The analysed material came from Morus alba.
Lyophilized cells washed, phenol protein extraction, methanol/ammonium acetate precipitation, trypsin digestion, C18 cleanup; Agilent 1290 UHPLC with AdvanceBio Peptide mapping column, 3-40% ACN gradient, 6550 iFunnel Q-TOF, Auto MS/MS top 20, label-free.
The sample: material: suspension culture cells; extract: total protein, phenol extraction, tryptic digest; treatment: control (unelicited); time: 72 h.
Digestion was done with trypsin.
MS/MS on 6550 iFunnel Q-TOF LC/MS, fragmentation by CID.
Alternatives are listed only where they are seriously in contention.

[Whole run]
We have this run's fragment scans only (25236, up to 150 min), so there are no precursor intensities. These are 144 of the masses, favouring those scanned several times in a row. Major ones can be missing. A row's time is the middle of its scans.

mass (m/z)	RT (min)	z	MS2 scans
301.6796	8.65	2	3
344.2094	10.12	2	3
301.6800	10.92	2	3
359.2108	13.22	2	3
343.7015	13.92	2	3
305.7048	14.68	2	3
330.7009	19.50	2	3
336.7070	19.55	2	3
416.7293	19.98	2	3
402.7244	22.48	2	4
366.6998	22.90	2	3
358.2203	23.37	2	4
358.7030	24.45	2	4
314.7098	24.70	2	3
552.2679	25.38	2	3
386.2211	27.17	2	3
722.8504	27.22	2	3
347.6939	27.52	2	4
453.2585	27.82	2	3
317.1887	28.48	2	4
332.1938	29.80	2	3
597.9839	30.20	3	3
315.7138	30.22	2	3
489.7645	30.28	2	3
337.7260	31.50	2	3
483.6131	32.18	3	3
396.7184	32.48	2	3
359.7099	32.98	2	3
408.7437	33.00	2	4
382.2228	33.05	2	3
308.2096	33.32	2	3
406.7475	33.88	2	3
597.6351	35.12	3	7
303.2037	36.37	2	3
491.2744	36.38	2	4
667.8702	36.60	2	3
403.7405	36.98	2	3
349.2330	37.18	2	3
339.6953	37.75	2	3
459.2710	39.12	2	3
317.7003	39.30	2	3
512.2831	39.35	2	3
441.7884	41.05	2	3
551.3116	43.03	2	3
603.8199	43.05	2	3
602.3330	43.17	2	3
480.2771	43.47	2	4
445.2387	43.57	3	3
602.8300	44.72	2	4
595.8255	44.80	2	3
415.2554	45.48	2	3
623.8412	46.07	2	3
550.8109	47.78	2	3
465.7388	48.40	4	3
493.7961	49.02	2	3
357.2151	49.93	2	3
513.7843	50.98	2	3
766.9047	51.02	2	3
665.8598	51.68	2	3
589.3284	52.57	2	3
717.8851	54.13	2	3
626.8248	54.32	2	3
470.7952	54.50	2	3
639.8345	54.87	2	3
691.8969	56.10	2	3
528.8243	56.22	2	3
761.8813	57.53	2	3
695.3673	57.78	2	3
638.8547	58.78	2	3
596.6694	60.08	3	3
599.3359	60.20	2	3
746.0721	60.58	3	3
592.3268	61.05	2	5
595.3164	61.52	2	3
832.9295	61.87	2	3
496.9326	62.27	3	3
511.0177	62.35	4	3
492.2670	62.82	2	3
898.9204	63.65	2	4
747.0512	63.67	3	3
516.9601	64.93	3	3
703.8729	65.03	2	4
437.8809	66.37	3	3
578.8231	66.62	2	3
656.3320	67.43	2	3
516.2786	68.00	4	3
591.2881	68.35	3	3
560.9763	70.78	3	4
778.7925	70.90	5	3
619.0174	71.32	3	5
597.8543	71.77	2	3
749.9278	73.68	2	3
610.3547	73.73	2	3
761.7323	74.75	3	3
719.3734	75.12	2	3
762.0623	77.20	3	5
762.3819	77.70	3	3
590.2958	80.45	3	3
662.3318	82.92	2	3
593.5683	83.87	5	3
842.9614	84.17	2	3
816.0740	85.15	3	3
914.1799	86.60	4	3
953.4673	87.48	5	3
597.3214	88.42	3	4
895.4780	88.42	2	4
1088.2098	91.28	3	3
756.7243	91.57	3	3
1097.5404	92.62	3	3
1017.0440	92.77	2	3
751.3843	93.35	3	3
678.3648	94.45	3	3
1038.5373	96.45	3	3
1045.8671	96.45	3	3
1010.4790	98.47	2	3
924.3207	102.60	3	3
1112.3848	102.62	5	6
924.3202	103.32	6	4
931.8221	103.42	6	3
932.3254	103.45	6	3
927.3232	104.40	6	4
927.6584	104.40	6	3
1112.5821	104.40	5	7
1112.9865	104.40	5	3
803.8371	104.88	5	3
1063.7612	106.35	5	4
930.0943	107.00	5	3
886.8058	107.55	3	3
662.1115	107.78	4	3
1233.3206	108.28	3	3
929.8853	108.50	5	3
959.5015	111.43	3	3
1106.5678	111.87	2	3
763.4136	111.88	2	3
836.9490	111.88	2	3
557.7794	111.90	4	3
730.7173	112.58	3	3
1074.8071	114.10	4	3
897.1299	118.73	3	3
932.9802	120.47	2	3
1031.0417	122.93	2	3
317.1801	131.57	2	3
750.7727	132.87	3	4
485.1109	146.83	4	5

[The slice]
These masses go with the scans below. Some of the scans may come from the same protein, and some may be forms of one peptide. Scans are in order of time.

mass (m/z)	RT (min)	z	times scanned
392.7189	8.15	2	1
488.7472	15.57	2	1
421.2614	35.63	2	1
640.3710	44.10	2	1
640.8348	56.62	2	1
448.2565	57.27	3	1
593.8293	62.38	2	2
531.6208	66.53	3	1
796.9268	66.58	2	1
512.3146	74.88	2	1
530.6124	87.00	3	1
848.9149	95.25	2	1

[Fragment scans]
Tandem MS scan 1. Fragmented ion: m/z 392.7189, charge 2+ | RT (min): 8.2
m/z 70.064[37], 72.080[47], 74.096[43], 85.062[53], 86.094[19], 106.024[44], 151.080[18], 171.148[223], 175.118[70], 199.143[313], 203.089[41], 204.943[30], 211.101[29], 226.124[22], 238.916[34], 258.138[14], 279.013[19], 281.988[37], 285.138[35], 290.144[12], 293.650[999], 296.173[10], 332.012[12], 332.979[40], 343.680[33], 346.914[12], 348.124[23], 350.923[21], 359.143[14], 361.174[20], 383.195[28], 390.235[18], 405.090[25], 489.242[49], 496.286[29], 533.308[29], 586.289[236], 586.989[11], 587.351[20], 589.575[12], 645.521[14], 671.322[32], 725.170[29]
Peptide candidates:
1) VVPQADR - toss-up
From: 10 kDa chaperonin (L484_008030, W9QU16, Morus notabilis), if the peptide is right
Annotation:
m/z 70.064[37] [imm. P], 72.080[47] [imm. V], 74.096[43] [n/a], 85.062[53] [n/a], 86.094[19] [n/a], 106.024[44] [n/a], 151.080[18] [n/a], 171.148[223] [a2], 175.118[70] [y1], 199.143[313] [b2], 203.089[41] [n/a], 204.943[30] [n/a], 211.101[29] [n/a], 226.124[22] [n/a], 238.916[34] [n/a], 258.138[14] [n/a], 279.013[19] [n/a], 281.988[37] [n/a], 285.138[35] [y5-17^2], 290.144[12] [y2], 293.650[999] [y5^2], 296.173[10] [n/a], 332.012[12] [n/a], 332.979[40] [n/a], 343.680[33] [n/a], 346.914[12] [n/a], 348.124[23] [n/a], 350.923[21] [n/a], 359.143[14] [n/a], 361.174[20] [n/a], 383.195[28] [n/a], 390.235[18] [n/a], 405.090[25] [n/a], 489.242[49] [y4], 496.286[29] [n/a], 533.308[29] [n/a], 586.289[236] [y5], 586.989[11] [n/a], 587.351[20] [n/a], 589.575[12] [n/a], 645.521[14] [n/a], 671.322[32] [n/a], 725.170[29] [n/a]

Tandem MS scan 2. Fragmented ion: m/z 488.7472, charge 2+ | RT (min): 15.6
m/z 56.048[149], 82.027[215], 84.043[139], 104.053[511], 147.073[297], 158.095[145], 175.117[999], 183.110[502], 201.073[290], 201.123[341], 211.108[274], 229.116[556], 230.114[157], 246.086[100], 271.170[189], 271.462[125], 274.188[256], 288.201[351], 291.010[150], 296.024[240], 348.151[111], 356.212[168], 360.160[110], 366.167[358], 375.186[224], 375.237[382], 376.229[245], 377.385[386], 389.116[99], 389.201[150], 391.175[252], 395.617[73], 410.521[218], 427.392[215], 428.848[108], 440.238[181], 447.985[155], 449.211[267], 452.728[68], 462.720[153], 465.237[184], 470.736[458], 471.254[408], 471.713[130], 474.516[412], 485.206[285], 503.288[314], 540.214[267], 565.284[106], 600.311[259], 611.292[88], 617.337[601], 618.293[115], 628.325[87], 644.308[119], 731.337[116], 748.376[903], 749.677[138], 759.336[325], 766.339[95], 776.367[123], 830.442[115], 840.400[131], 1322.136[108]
Peptide candidates:
1) EVMNQTVR - near certain
From: Far upstream element-binding protein 3 (L484_026110, W9RG82, Morus notabilis)
Annotation:
m/z 56.048[149] [n/a], 82.027[215] [n/a], 84.043[139] [imm. E-18], 104.053[511] [imm. M], 147.073[297] [n/a], 158.095[145] [y1-17], 175.117[999] [y1], 183.110[502] [n/a], 201.073[290] [n/a], 201.123[341] [a2], 211.108[274] [b2-18], 229.116[556] [b2], 230.114[157] [n/a], 246.086[100] [n/a], 271.170[189] [n/a], 271.462[125] [n/a], 274.188[256] [y2], 288.201[351] [n/a], 291.010[150] [n/a], 296.024[240] [n/a], 348.151[111] [n/a], 356.212[168] [n/a], 360.160[110] [b3], 366.167[358] [n/a], 375.186[224] [n/a], 375.237[382] [y3], 376.229[245] [n/a], 377.385[386] [n/a], 389.116[99] [n/a], 389.201[150] [n/a], 391.175[252] [n/a], 395.617[73] [n/a], 410.521[218] [n/a], 427.392[215] [n/a], 428.848[108] [n/a], 440.238[181] [n/a], 447.985[155] [n/a], 449.211[267] [n/a], 452.728[68] [n/a], 462.720[153] [n/a], 465.237[184] [n/a], 470.736[458] [n/a], 471.254[408] [n/a], 471.713[130] [n/a], 474.516[412] [n/a], 485.206[285] [n/a], 503.288[314] [y4], 540.214[267] [n/a], 565.284[106] [n/a], 600.311[259] [y5-17], 611.292[88] [n/a], 617.337[601] [y5], 618.293[115] [n/a], 628.325[87] [n/a], 644.308[119] [n/a], 731.337[116] [y6-17], 748.376[903] [y6], 749.677[138] [n/a], 759.336[325] [n/a], 766.339[95] [n/a], 776.367[123] [n/a], 830.442[115] [n/a], 840.400[131] [n/a], 1322.136[108] [n/a]

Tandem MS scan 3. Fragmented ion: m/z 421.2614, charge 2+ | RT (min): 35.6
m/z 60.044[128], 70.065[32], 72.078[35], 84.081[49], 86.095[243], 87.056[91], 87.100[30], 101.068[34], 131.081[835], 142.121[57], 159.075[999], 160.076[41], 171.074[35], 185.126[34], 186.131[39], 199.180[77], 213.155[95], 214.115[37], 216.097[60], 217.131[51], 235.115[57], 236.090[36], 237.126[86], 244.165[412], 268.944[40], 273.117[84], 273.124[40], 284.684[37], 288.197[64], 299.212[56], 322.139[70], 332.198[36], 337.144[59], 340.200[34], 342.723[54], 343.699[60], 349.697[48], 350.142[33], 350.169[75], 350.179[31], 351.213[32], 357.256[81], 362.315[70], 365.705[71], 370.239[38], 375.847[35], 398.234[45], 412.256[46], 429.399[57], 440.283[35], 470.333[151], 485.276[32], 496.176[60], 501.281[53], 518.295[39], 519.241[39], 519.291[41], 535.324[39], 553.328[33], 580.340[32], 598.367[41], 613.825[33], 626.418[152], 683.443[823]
Peptide candidates:
1) SAGGVLLPK - near certain
From: 10 kDa chaperonin (L484_008030, W9QU16, Morus notabilis)
Annotation:
m/z 60.044[128] [a1], 70.065[32] [imm. P], 72.078[35] [imm. V], 84.081[49] [imm. K-17], 86.095[243] [imm. L/I], 87.056[91] [n/a], 87.100[30] [imm. L/I+i], 101.068[34] [n/a], 131.081[835] [a2], 142.121[57] [n/a], 159.075[999] [b2], 160.076[41] [n/a], 171.074[35] [n/a], 185.126[34] [n/a], 186.131[39] [n/a], 199.180[77] [n/a], 213.155[95] [n/a], 214.115[37] [n/a], 216.097[60] [b3], 217.131[51] [n/a], 235.115[57] [n/a], 236.090[36] [n/a], 237.126[86] [n/a], 244.165[412] [y2], 268.944[40] [n/a], 273.117[84] [b4], 273.124[40] [n/a], 284.684[37] [n/a], 288.197[64] [n/a], 299.212[56] [n/a], 322.139[70] [n/a], 332.198[36] [n/a], 337.144[59] [n/a], 340.200[34] [n/a], 342.723[54] [n/a], 343.699[60] [n/a], 349.697[48] [n/a], 350.142[33] [n/a], 350.169[75] [n/a], 350.179[31] [n/a], 351.213[32] [n/a], 357.256[81] [y3], 362.315[70] [n/a], 365.705[71] [n/a], 370.239[38] [n/a], 375.847[35] [n/a], 398.234[45] [n/a], 412.256[46] [precursor-18^2], 429.399[57] [n/a], 440.283[35] [n/a], 470.333[151] [y4], 485.276[32] [b6], 496.176[60] [n/a], 501.281[53] [n/a], 518.295[39] [n/a], 519.241[39] [n/a], 519.291[41] [n/a], 535.324[39] [n/a], 553.328[33] [n/a], 580.340[32] [b7-18], 598.367[41] [b7], 613.825[33] [n/a], 626.418[152] [y6], 683.443[823] [y7]

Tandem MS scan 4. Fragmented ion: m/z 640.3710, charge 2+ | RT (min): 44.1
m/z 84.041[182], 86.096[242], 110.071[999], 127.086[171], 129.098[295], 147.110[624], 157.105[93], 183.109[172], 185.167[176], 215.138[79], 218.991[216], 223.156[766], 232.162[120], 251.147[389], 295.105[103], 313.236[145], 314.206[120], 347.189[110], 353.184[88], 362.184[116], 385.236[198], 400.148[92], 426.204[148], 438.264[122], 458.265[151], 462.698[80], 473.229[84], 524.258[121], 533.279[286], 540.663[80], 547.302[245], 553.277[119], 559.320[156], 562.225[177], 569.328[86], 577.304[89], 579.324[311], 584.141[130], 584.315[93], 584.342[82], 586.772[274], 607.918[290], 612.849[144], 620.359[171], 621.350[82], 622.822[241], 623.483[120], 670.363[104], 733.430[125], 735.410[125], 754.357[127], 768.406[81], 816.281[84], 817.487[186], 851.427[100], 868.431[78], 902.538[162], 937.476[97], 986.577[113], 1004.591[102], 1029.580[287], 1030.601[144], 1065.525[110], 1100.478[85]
Peptide candidates:
1) HIQQLLTVAEK - near certain
From: protein disulfide-isomerase (L484_009835, W9SCL0, Morus notabilis)
Annotation:
m/z 84.041[182] [n/a], 86.096[242] [imm. L/I], 110.071[999] [imm. H], 127.086[171] [n/a], 129.098[295] [n/a], 147.110[624] [y1], 157.105[93] [n/a], 183.109[172] [n/a], 185.167[176] [n/a], 215.138[79] [n/a], 218.991[216] [n/a], 223.156[766] [a2], 232.162[120] [n/a], 251.147[389] [b2], 295.105[103] [n/a], 313.236[145] [n/a], 314.206[120] [internal LTV], 347.189[110] [y3], 353.184[88] [n/a], 362.184[116] [b3-17], 385.236[198] [n/a], 400.148[92] [n/a], 426.204[148] [n/a], 438.264[122] [n/a], 458.265[151] [b8-18^2], 462.698[80] [n/a], 473.229[84] [n/a], 524.258[121] [n/a], 533.279[286] [n/a], 540.663[80] [n/a], 547.302[245] [y5], 553.277[119] [n/a], 559.320[156] [n/a], 562.225[177] [n/a], 569.328[86] [n/a], 577.304[89] [n/a], 579.324[311] [n/a], 584.141[130] [n/a], 584.315[93] [n/a], 584.342[82] [n/a], 586.772[274] [n/a], 607.918[290] [n/a], 612.849[144] [n/a], 620.359[171] [n/a], 621.350[82] [n/a], 622.822[241] [n/a], 623.483[120] [n/a], 670.363[104] [n/a], 733.430[125] [b6], 735.410[125] [n/a], 754.357[127] [n/a], 768.406[81] [n/a], 816.281[84] [n/a], 817.487[186] [n/a], 851.427[100] [n/a], 868.431[78] [n/a], 902.538[162] [n/a], 937.476[97] [n/a], 986.577[113] [b9-18], 1004.591[102] [b9], 1029.580[287] [y9], 1030.601[144] [n/a], 1065.525[110] [n/a], 1100.478[85] [n/a]

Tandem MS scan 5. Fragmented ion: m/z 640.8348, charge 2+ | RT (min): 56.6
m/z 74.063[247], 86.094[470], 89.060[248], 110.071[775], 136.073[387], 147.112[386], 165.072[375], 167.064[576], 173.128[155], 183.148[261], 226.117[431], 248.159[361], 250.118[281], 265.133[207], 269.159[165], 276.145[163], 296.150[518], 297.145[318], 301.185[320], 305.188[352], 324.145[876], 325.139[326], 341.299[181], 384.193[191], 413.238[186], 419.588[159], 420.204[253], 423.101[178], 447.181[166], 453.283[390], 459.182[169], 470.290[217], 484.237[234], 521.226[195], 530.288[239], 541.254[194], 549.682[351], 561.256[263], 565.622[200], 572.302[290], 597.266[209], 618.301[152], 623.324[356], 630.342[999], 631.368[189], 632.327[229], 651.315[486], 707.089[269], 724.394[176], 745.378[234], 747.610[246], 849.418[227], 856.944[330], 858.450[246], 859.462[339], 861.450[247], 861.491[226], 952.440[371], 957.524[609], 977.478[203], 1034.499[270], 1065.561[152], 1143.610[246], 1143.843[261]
Peptide candidates:
1) HWVLDPIDGTK - near certain
From: 3'(2'),5'-bisphosphate nucleotidase (L484_020691, W9QUB9, Morus notabilis)
Annotation:
m/z 74.063[247] [n/a], 86.094[470] [imm. L/I], 89.060[248] [n/a], 110.071[775] [imm. H], 136.073[387] [n/a], 147.112[386] [y1], 165.072[375] [n/a], 167.064[576] [n/a], 173.128[155] [n/a], 183.148[261] [n/a], 226.117[431] [n/a], 248.159[361] [y2], 250.118[281] [n/a], 265.133[207] [n/a], 269.159[165] [n/a], 276.145[163] [n/a], 296.150[518] [a2], 297.145[318] [n/a], 301.185[320] [n/a], 305.188[352] [y3], 324.145[876] [b2], 325.139[326] [n/a], 341.299[181] [n/a], 384.193[191] [n/a], 413.238[186] [n/a], 419.588[159] [n/a], 420.204[253] [y4], 423.101[178] [n/a], 447.181[166] [n/a], 453.283[390] [n/a], 459.182[169] [n/a], 470.290[217] [n/a], 484.237[234] [internal PIDGT], 521.226[195] [n/a], 530.288[239] [n/a], 541.254[194] [n/a], 549.682[351] [n/a], 561.256[263] [n/a], 565.622[200] [n/a], 572.302[290] [y10^2], 597.266[209] [n/a], 618.301[152] [n/a], 623.324[356] [a5], 630.342[999] [y6], 631.368[189] [n/a], 632.327[229] [precursor-17^2], 651.315[486] [b5], 707.089[269] [n/a], 724.394[176] [n/a], 745.378[234] [y7], 747.610[246] [n/a], 849.418[227] [n/a], 856.944[330] [n/a], 858.450[246] [y8], 859.462[339] [n/a], 861.450[247] [b7], 861.491[226] [n/a], 952.440[371] [n/a], 957.524[609] [y9], 977.478[203] [n/a], 1034.499[270] [n/a], 1065.561[152] [n/a], 1143.610[246] [y10], 1143.843[261] [n/a]

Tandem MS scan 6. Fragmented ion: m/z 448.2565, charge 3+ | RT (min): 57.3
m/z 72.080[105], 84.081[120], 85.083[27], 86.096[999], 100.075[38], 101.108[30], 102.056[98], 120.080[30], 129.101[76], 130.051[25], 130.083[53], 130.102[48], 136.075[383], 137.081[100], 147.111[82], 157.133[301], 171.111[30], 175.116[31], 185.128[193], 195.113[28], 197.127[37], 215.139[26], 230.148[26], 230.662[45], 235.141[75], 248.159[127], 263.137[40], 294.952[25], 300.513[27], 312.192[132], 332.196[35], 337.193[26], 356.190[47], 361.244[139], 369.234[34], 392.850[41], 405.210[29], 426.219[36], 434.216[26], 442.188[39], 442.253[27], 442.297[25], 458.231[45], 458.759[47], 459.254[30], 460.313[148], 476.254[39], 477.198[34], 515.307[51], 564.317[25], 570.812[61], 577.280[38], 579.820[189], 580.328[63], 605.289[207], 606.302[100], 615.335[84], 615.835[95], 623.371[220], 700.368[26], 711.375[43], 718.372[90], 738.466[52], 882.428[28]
Peptide candidates:
1) LAELLEEELKR - toss-up
From: Uncharacterized protein (L484_013084, W9RQ59, Morus notabilis), if the peptide is right
Annotation:
m/z 72.080[105] [n/a], 84.081[120] [imm. K-17], 85.083[27] [imm. K-17+i], 86.096[999] [imm. L/I], 100.075[38] [n/a], 101.108[30] [imm. K], 102.056[98] [imm. E], 120.080[30] [n/a], 129.101[76] [n/a], 130.051[25] [n/a], 130.083[53] [n/a], 130.102[48] [n/a], 136.075[383] [n/a], 137.081[100] [n/a], 147.111[82] [n/a], 157.133[301] [a2], 171.111[30] [n/a], 175.116[31] [y1], 185.128[193] [b2], 195.113[28] [n/a], 197.127[37] [n/a], 215.139[26] [n/a], 230.148[26] [n/a], 230.662[45] [n/a], 235.141[75] [n/a], 248.159[127] [n/a], 263.137[40] [n/a], 294.952[25] [n/a], 300.513[27] [n/a], 312.192[132] [n/a], 332.196[35] [n/a], 337.193[26] [n/a], 356.190[47] [n/a], 361.244[139] [n/a], 369.234[34] [n/a], 392.850[41] [n/a], 405.210[29] [n/a], 426.219[36] [n/a], 434.216[26] [n/a], 442.188[39] [n/a], 442.253[27] [precursor-18^3], 442.297[25] [n/a], 458.231[45] [n/a], 458.759[47] [y7^2], 459.254[30] [n/a], 460.313[148] [n/a], 476.254[39] [n/a], 477.198[34] [n/a], 515.307[51] [y8^2], 564.317[25] [n/a], 570.812[61] [y9-18^2], 577.280[38] [n/a], 579.820[189] [y9^2], 580.328[63] [n/a], 605.289[207] [n/a], 606.302[100] [n/a], 615.335[84] [y10^2], 615.835[95] [y10^2+i], 623.371[220] [n/a], 700.368[26] [n/a], 711.375[43] [n/a], 718.372[90] [n/a], 738.466[52] [n/a], 882.428[28] [n/a]
Likely also present: KFEAEIYVLTK (3+), giving 147.111 y1, 248.159 y2, 361.244 y3, 405.210 b3, 460.313 y4, 605.289 b5, 623.371 y5, 718.372 b6

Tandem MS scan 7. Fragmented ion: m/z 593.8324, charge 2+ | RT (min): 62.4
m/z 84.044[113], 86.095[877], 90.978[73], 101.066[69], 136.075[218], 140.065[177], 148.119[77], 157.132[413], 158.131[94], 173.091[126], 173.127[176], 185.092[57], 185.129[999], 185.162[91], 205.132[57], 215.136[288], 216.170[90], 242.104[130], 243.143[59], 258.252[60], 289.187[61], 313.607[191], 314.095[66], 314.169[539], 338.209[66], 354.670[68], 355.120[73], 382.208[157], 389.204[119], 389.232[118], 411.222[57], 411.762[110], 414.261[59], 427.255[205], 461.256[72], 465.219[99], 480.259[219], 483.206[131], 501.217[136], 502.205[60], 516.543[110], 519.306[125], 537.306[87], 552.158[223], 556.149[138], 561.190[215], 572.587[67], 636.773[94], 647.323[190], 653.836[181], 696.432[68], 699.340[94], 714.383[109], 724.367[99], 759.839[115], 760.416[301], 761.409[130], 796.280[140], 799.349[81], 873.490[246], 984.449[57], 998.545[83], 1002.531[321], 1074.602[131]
Peptide candidates:
1) LAELLEEELK - very likely
From: Uncharacterized protein (L484_013084, W9RQ59, Morus notabilis)
Annotation:
m/z 84.044[113] [imm. E-18], 86.095[877] [imm. L/I], 90.978[73] [n/a], 101.066[69] [n/a], 136.075[218] [n/a], 140.065[177] [n/a], 148.119[77] [n/a], 157.132[413] [a2], 158.131[94] [n/a], 173.091[126] [n/a], 173.127[176] [n/a], 185.092[57] [n/a], 185.129[999] [b2], 185.162[91] [n/a], 205.132[57] [n/a], 215.136[288] [n/a], 216.170[90] [n/a], 242.104[130] [n/a], 243.143[59] [n/a], 258.252[60] [n/a], 289.187[61] [n/a], 313.607[191] [n/a], 314.095[66] [n/a], 314.169[539] [b3], 338.209[66] [n/a], 354.670[68] [n/a], 355.120[73] [n/a], 382.208[157] [n/a], 389.204[119] [n/a], 389.232[118] [n/a], 411.222[57] [n/a], 411.762[110] [n/a], 414.261[59] [n/a], 427.255[205] [b4], 461.256[72] [n/a], 465.219[99] [n/a], 480.259[219] [n/a], 483.206[131] [n/a], 501.217[136] [internal LEEE], 502.205[60] [n/a], 516.543[110] [n/a], 519.306[125] [n/a], 537.306[87] [n/a], 552.158[223] [n/a], 556.149[138] [n/a], 561.190[215] [n/a], 572.587[67] [n/a], 636.773[94] [n/a], 647.323[190] [y5], 653.836[181] [n/a], 696.432[68] [n/a], 699.340[94] [n/a], 714.383[109] [n/a], 724.367[99] [n/a], 759.839[115] [n/a], 760.416[301] [y6], 761.409[130] [n/a], 796.280[140] [n/a], 799.349[81] [n/a], 873.490[246] [y7], 984.449[57] [n/a], 998.545[83] [n/a], 1002.531[321] [y8], 1074.602[131] [n/a]

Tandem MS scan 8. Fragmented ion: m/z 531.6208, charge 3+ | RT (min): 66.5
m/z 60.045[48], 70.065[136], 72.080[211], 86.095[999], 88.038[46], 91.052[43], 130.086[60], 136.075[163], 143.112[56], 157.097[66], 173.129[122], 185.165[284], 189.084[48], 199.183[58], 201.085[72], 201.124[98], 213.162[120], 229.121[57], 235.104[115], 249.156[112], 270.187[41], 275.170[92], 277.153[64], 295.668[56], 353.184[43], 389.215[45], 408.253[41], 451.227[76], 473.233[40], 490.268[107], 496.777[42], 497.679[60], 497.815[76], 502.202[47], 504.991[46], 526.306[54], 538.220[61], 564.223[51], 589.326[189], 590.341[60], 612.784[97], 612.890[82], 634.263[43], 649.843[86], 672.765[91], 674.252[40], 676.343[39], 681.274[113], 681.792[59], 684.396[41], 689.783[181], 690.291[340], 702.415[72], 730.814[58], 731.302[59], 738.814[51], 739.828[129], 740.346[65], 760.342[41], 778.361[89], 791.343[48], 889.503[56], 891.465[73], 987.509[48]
Peptide candidates:
1) YLDLDTGIIVTNQK - near certain
From: 3'(2'),5'-bisphosphate nucleotidase (L484_020691, W9QUB9, Morus notabilis)
Annotation:
m/z 60.045[48] [n/a], 70.065[136] [n/a], 72.080[211] [imm. V], 86.095[999] [imm. L/I], 88.038[46] [n/a], 91.052[43] [n/a], 130.086[60] [y1-17], 136.075[163] [imm. Y], 143.112[56] [n/a], 157.097[66] [n/a], 173.129[122] [n/a], 185.165[284] [n/a], 189.084[48] [n/a], 199.183[58] [n/a], 201.085[72] [n/a], 201.124[98] [n/a], 213.162[120] [n/a], 229.121[57] [n/a], 235.104[115] [n/a], 249.156[112] [a2], 270.187[41] [n/a], 275.170[92] [y2], 277.153[64] [b2], 295.668[56] [n/a], 353.184[43] [n/a], 389.215[45] [y3], 408.253[41] [y7^2], 451.227[76] [n/a], 473.233[40] [y4-17], 490.268[107] [y4], 496.777[42] [n/a], 497.679[60] [n/a], 497.815[76] [n/a], 502.202[47] [n/a], 504.991[46] [n/a], 526.306[54] [n/a], 538.220[61] [n/a], 564.223[51] [n/a], 589.326[189] [y5], 590.341[60] [n/a], 612.784[97] [n/a], 612.890[82] [n/a], 634.263[43] [n/a], 649.843[86] [y12-18^2], 672.765[91] [n/a], 674.252[40] [n/a], 676.343[39] [n/a], 681.274[113] [n/a], 681.792[59] [n/a], 684.396[41] [y6-18], 689.783[181] [n/a], 690.291[340] [n/a], 702.415[72] [y6], 730.814[58] [n/a], 731.302[59] [n/a], 738.814[51] [n/a], 739.828[129] [n/a], 740.346[65] [n/a], 760.342[41] [b7-18], 778.361[89] [b7], 791.343[48] [n/a], 889.503[56] [n/a], 891.465[73] [n/a], 987.509[48] [n/a]

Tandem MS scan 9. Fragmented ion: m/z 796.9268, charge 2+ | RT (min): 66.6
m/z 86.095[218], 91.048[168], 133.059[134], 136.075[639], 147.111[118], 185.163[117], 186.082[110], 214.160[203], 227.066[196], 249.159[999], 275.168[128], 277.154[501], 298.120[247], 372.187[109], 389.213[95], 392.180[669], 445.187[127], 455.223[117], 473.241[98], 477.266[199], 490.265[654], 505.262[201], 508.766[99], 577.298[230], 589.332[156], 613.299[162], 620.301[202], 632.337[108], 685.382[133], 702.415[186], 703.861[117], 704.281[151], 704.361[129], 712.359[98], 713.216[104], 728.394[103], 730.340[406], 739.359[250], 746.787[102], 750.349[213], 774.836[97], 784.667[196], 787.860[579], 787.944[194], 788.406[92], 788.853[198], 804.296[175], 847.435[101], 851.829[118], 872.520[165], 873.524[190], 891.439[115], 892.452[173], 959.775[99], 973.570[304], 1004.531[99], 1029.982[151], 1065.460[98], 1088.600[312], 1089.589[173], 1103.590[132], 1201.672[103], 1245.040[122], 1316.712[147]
Same neutral mass as scan 8, in a different charge state and at about the same time. The peaks in common include that scan's b2, y2, y3, y4, y5 and y6.
Peptide candidates:
1) YLDLDTGIIVTNQK - near certain
From: 3'(2'),5'-bisphosphate nucleotidase (L484_020691, W9QUB9, Morus notabilis)
Annotation:
m/z 86.095[218] [imm. L/I], 91.048[168] [n/a], 133.059[134] [n/a], 136.075[639] [imm. Y], 147.111[118] [y1], 185.163[117] [n/a], 186.082[110] [n/a], 214.160[203] [n/a], 227.066[196] [n/a], 249.159[999] [a2], 275.168[128] [y2], 277.154[501] [b2], 298.120[247] [n/a], 372.187[109] [y3-17], 389.213[95] [y3], 392.180[669] [b3], 445.187[127] [n/a], 455.223[117] [n/a], 473.241[98] [y4-17], 477.266[199] [n/a], 490.265[654] [y4], 505.262[201] [b4], 508.766[99] [n/a], 577.298[230] [n/a], 589.332[156] [y5], 613.299[162] [n/a], 620.301[202] [b5], 632.337[108] [n/a], 685.382[133] [y6-17], 702.415[186] [y6], 703.861[117] [n/a], 704.281[151] [n/a], 704.361[129] [n/a], 712.359[98] [n/a], 713.216[104] [n/a], 728.394[103] [n/a], 730.340[406] [n/a], 739.359[250] [n/a], 746.787[102] [n/a], 750.349[213] [n/a], 774.836[97] [n/a], 784.667[196] [n/a], 787.860[579] [n/a], 787.944[194] [n/a], 788.406[92] [precursor-17^2], 788.853[198] [n/a], 804.296[175] [n/a], 847.435[101] [n/a], 851.829[118] [n/a], 872.520[165] [y8], 873.524[190] [n/a], 891.439[115] [b8], 892.452[173] [n/a], 959.775[99] [n/a], 973.570[304] [y9], 1004.531[99] [b9], 1029.982[151] [n/a], 1065.460[98] [n/a], 1088.600[312] [y10], 1089.589[173] [n/a], 1103.590[132] [b10], 1201.672[103] [y11], 1245.040[122] [n/a], 1316.712[147] [y12]

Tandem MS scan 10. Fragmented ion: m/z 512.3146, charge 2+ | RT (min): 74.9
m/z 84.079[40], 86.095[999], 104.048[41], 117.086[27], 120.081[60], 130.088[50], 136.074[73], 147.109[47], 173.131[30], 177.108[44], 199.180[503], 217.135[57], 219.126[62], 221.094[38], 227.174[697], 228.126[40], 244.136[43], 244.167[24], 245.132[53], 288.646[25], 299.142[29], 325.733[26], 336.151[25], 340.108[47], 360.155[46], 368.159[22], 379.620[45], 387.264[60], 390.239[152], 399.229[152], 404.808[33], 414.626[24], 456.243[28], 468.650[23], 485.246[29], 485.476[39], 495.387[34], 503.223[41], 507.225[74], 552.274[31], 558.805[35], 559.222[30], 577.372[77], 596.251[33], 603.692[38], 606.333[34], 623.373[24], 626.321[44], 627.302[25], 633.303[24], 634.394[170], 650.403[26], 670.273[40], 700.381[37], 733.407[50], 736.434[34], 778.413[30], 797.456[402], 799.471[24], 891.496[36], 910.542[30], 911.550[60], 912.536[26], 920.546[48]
Peptide candidates:
1) LLYGFLAVK - very likely
From: Uncharacterized protein (L484_013084, W9RQ59, Morus notabilis)
Annotation:
m/z 84.079[40] [n/a], 86.095[999] [imm. L/I], 104.048[41] [n/a], 117.086[27] [n/a], 120.081[60] [imm. F], 130.088[50] [y1-17], 136.074[73] [imm. Y], 147.109[47] [n/a], 173.131[30] [n/a], 177.108[44] [n/a], 199.180[503] [a2], 217.135[57] [n/a], 219.126[62] [n/a], 221.094[38] [internal YG], 227.174[697] [b2], 228.126[40] [n/a], 244.136[43] [n/a], 244.167[24] [n/a], 245.132[53] [n/a], 288.646[25] [n/a], 299.142[29] [n/a], 325.733[26] [n/a], 336.151[25] [n/a], 340.108[47] [n/a], 360.155[46] [n/a], 368.159[22] [internal YGF], 379.620[45] [n/a], 387.264[60] [n/a], 390.239[152] [b3], 399.229[152] [y7^2], 404.808[33] [n/a], 414.626[24] [n/a], 456.243[28] [n/a], 468.650[23] [n/a], 485.246[29] [n/a], 485.476[39] [n/a], 495.387[34] [n/a], 503.223[41] [n/a], 507.225[74] [n/a], 552.274[31] [n/a], 558.805[35] [n/a], 559.222[30] [n/a], 577.372[77] [y5], 596.251[33] [n/a], 603.692[38] [n/a], 606.333[34] [n/a], 623.373[24] [n/a], 626.321[44] [n/a], 627.302[25] [n/a], 633.303[24] [n/a], 634.394[170] [y6], 650.403[26] [n/a], 670.273[40] [n/a], 700.381[37] [n/a], 733.407[50] [n/a], 736.434[34] [n/a], 778.413[30] [n/a], 797.456[402] [y7], 799.471[24] [n/a], 891.496[36] [n/a], 910.542[30] [y8], 911.550[60] [n/a], 912.536[26] [n/a], 920.546[48] [n/a]

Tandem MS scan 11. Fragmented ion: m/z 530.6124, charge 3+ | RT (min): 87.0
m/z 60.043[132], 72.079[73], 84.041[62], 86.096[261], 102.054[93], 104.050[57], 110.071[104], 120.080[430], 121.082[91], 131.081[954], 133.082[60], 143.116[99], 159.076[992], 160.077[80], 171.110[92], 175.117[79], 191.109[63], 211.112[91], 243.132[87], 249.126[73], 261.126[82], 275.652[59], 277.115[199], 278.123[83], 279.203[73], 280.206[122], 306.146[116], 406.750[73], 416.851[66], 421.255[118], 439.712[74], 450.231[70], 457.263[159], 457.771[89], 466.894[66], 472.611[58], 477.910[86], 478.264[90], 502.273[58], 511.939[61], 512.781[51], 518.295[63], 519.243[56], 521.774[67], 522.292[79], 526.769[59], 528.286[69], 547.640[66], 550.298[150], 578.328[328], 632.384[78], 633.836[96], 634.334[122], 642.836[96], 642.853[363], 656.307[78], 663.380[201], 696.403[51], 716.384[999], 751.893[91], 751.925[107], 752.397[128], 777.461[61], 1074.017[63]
Peptide candidates:
1) SAFELEHIIEFVR - very likely
From: protein disulfide-isomerase (L484_009835, W9SCL0, Morus notabilis)
Annotation:
m/z 60.043[132] [n/a], 72.079[73] [imm. V], 84.041[62] [n/a], 86.096[261] [imm. L/I], 102.054[93] [imm. E], 104.050[57] [n/a], 110.071[104] [imm. H], 120.080[430] [imm. F], 121.082[91] [imm. F+i], 131.081[954] [a2], 133.082[60] [n/a], 143.116[99] [n/a], 159.076[992] [b2], 160.077[80] [n/a], 171.110[92] [n/a], 175.117[79] [y1], 191.109[63] [n/a], 211.112[91] [n/a], 243.132[87] [internal EL], 249.126[73] [n/a], 261.126[82] [n/a], 275.652[59] [y4^2], 277.115[199] [internal FE], 278.123[83] [n/a], 279.203[73] [n/a], 280.206[122] [n/a], 306.146[116] [b3], 406.750[73] [n/a], 416.851[66] [n/a], 421.255[118] [y3], 439.712[74] [n/a], 450.231[70] [n/a], 457.263[159] [y7^2], 457.771[89] [n/a], 466.894[66] [n/a], 472.611[58] [n/a], 477.910[86] [n/a], 478.264[90] [n/a], 502.273[58] [n/a], 511.939[61] [n/a], 512.781[51] [y8-18^2], 518.295[63] [n/a], 519.243[56] [internal FELE], 521.774[67] [n/a], 522.292[79] [n/a], 526.769[59] [n/a], 528.286[69] [n/a], 547.640[66] [n/a], 550.298[150] [y4], 578.328[328] [y9^2], 632.384[78] [n/a], 633.836[96] [y10-18^2], 634.334[122] [y10-17^2], 642.836[96] [n/a], 642.853[363] [y10^2], 656.307[78] [n/a], 663.380[201] [y5], 696.403[51] [n/a], 716.384[999] [y11^2], 751.893[91] [y12^2], 751.925[107] [n/a], 752.397[128] [y12^2+i], 777.461[61] [n/a], 1074.017[63] [n/a]

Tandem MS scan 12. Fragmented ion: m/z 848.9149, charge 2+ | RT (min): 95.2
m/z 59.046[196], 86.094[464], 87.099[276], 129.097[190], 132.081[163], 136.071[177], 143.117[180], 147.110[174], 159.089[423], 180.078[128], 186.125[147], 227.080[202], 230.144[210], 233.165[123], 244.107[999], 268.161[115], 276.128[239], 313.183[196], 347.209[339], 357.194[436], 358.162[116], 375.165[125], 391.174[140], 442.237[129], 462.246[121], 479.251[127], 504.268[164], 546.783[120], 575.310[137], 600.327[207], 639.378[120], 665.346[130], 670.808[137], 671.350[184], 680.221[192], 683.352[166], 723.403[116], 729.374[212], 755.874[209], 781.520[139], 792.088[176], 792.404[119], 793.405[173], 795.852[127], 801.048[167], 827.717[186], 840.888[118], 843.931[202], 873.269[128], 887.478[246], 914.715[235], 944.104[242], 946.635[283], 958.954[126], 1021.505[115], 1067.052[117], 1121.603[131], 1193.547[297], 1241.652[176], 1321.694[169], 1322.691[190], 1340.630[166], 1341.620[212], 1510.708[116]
Peptide candidates:
1) WGIFGDDIQWNFAK - near certain
From: Glutathione peroxidase (L484_024291, W9QS90, Morus notabilis)
Annotation:
m/z 59.046[196] [n/a], 86.094[464] [imm. L/I], 87.099[276] [n/a], 129.097[190] [n/a], 132.081[163] [n/a], 136.071[177] [n/a], 143.117[180] [n/a], 147.110[174] [y1], 159.089[423] [a1], 180.078[128] [n/a], 186.125[147] [n/a], 227.080[202] [n/a], 230.144[210] [n/a], 233.165[123] [n/a], 244.107[999] [b2], 268.161[115] [n/a], 276.128[239] [n/a], 313.183[196] [n/a], 347.209[339] [y3-18], 357.194[436] [b3], 358.162[116] [n/a], 375.165[125] [n/a], 391.174[140] [n/a], 442.237[129] [n/a], 462.246[121] [n/a], 479.251[127] [n/a], 504.268[164] [b4], 546.783[120] [n/a], 575.310[137] [n/a], 600.327[207] [n/a], 639.378[120] [n/a], 665.346[130] [y5], 670.808[137] [y11^2], 671.350[184] [n/a], 680.221[192] [n/a], 683.352[166] [n/a], 723.403[116] [n/a], 729.374[212] [n/a], 755.874[209] [y13^2], 781.520[139] [n/a], 792.088[176] [n/a], 792.404[119] [n/a], 793.405[173] [y6], 795.852[127] [n/a], 801.048[167] [n/a], 827.717[186] [n/a], 840.888[118] [n/a], 843.931[202] [n/a], 873.269[128] [n/a], 887.478[246] [n/a], 914.715[235] [n/a], 944.104[242] [n/a], 946.635[283] [n/a], 958.954[126] [n/a], 1021.505[115] [y8], 1067.052[117] [n/a], 1121.603[131] [n/a], 1193.547[297] [y10], 1241.652[176] [n/a], 1321.694[169] [n/a], 1322.691[190] [n/a], 1340.630[166] [y11], 1341.620[212] [n/a], 1510.708[116] [y13]

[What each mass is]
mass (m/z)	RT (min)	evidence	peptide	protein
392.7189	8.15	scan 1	VVPQADR (only a guess)	10 kDa chaperonin (W9QU16), if the peptide is right
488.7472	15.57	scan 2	EVMNQTVR	Far upstream element-binding protein 3 (W9RG82)
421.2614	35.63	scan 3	SAGGVLLPK	10 kDa chaperonin (W9QU16)
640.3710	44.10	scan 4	HIQQLLTVAEK	protein disulfide-isomerase (W9SCL0)
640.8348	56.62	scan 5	HWVLDPIDGTK	3'(2'),5'-bisphosphate nucleotidase (W9QUB9)
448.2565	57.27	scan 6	LAELLEEELKR (uncertain)	Uncharacterized protein (W9RQ59), if the peptide is right
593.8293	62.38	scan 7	LAELLEEELK	Uncharacterized protein (W9RQ59)
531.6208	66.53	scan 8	YLDLDTGIIVTNQK	3'(2'),5'-bisphosphate nucleotidase (W9QUB9)
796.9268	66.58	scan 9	YLDLDTGIIVTNQK	3'(2'),5'-bisphosphate nucleotidase (W9QUB9)
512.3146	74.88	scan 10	LLYGFLAVK	Uncharacterized protein (W9RQ59)
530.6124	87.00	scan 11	SAFELEHIIEFVR	protein disulfide-isomerase (W9SCL0)
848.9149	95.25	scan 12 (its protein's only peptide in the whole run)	WGIFGDDIQWNFAK	Glutathione peroxidase (W9QS90) (rests on one peptide)

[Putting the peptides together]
- Scans 4 and 11: 2 peptides of protein disulfide-isomerase (L484_009835, W9SCL0, Morus notabilis). These scans cover residues 313-323 and 374-386 of its 439 residues.
- Scans 5, 8 and 9: 2 peptides of 3'(2'),5'-bisphosphate nucleotidase (L484_020691, W9QUB9, Morus notabilis). These scans cover residues 134-144 and 323-336 of its 356 residues.
- Scans 7 and 10: 2 peptides of Uncharacterized protein (L484_013084, W9RQ59, Morus notabilis). These scans cover residues 287-296 and 424-432 of its 651 residues. Scan 6 may belong here too.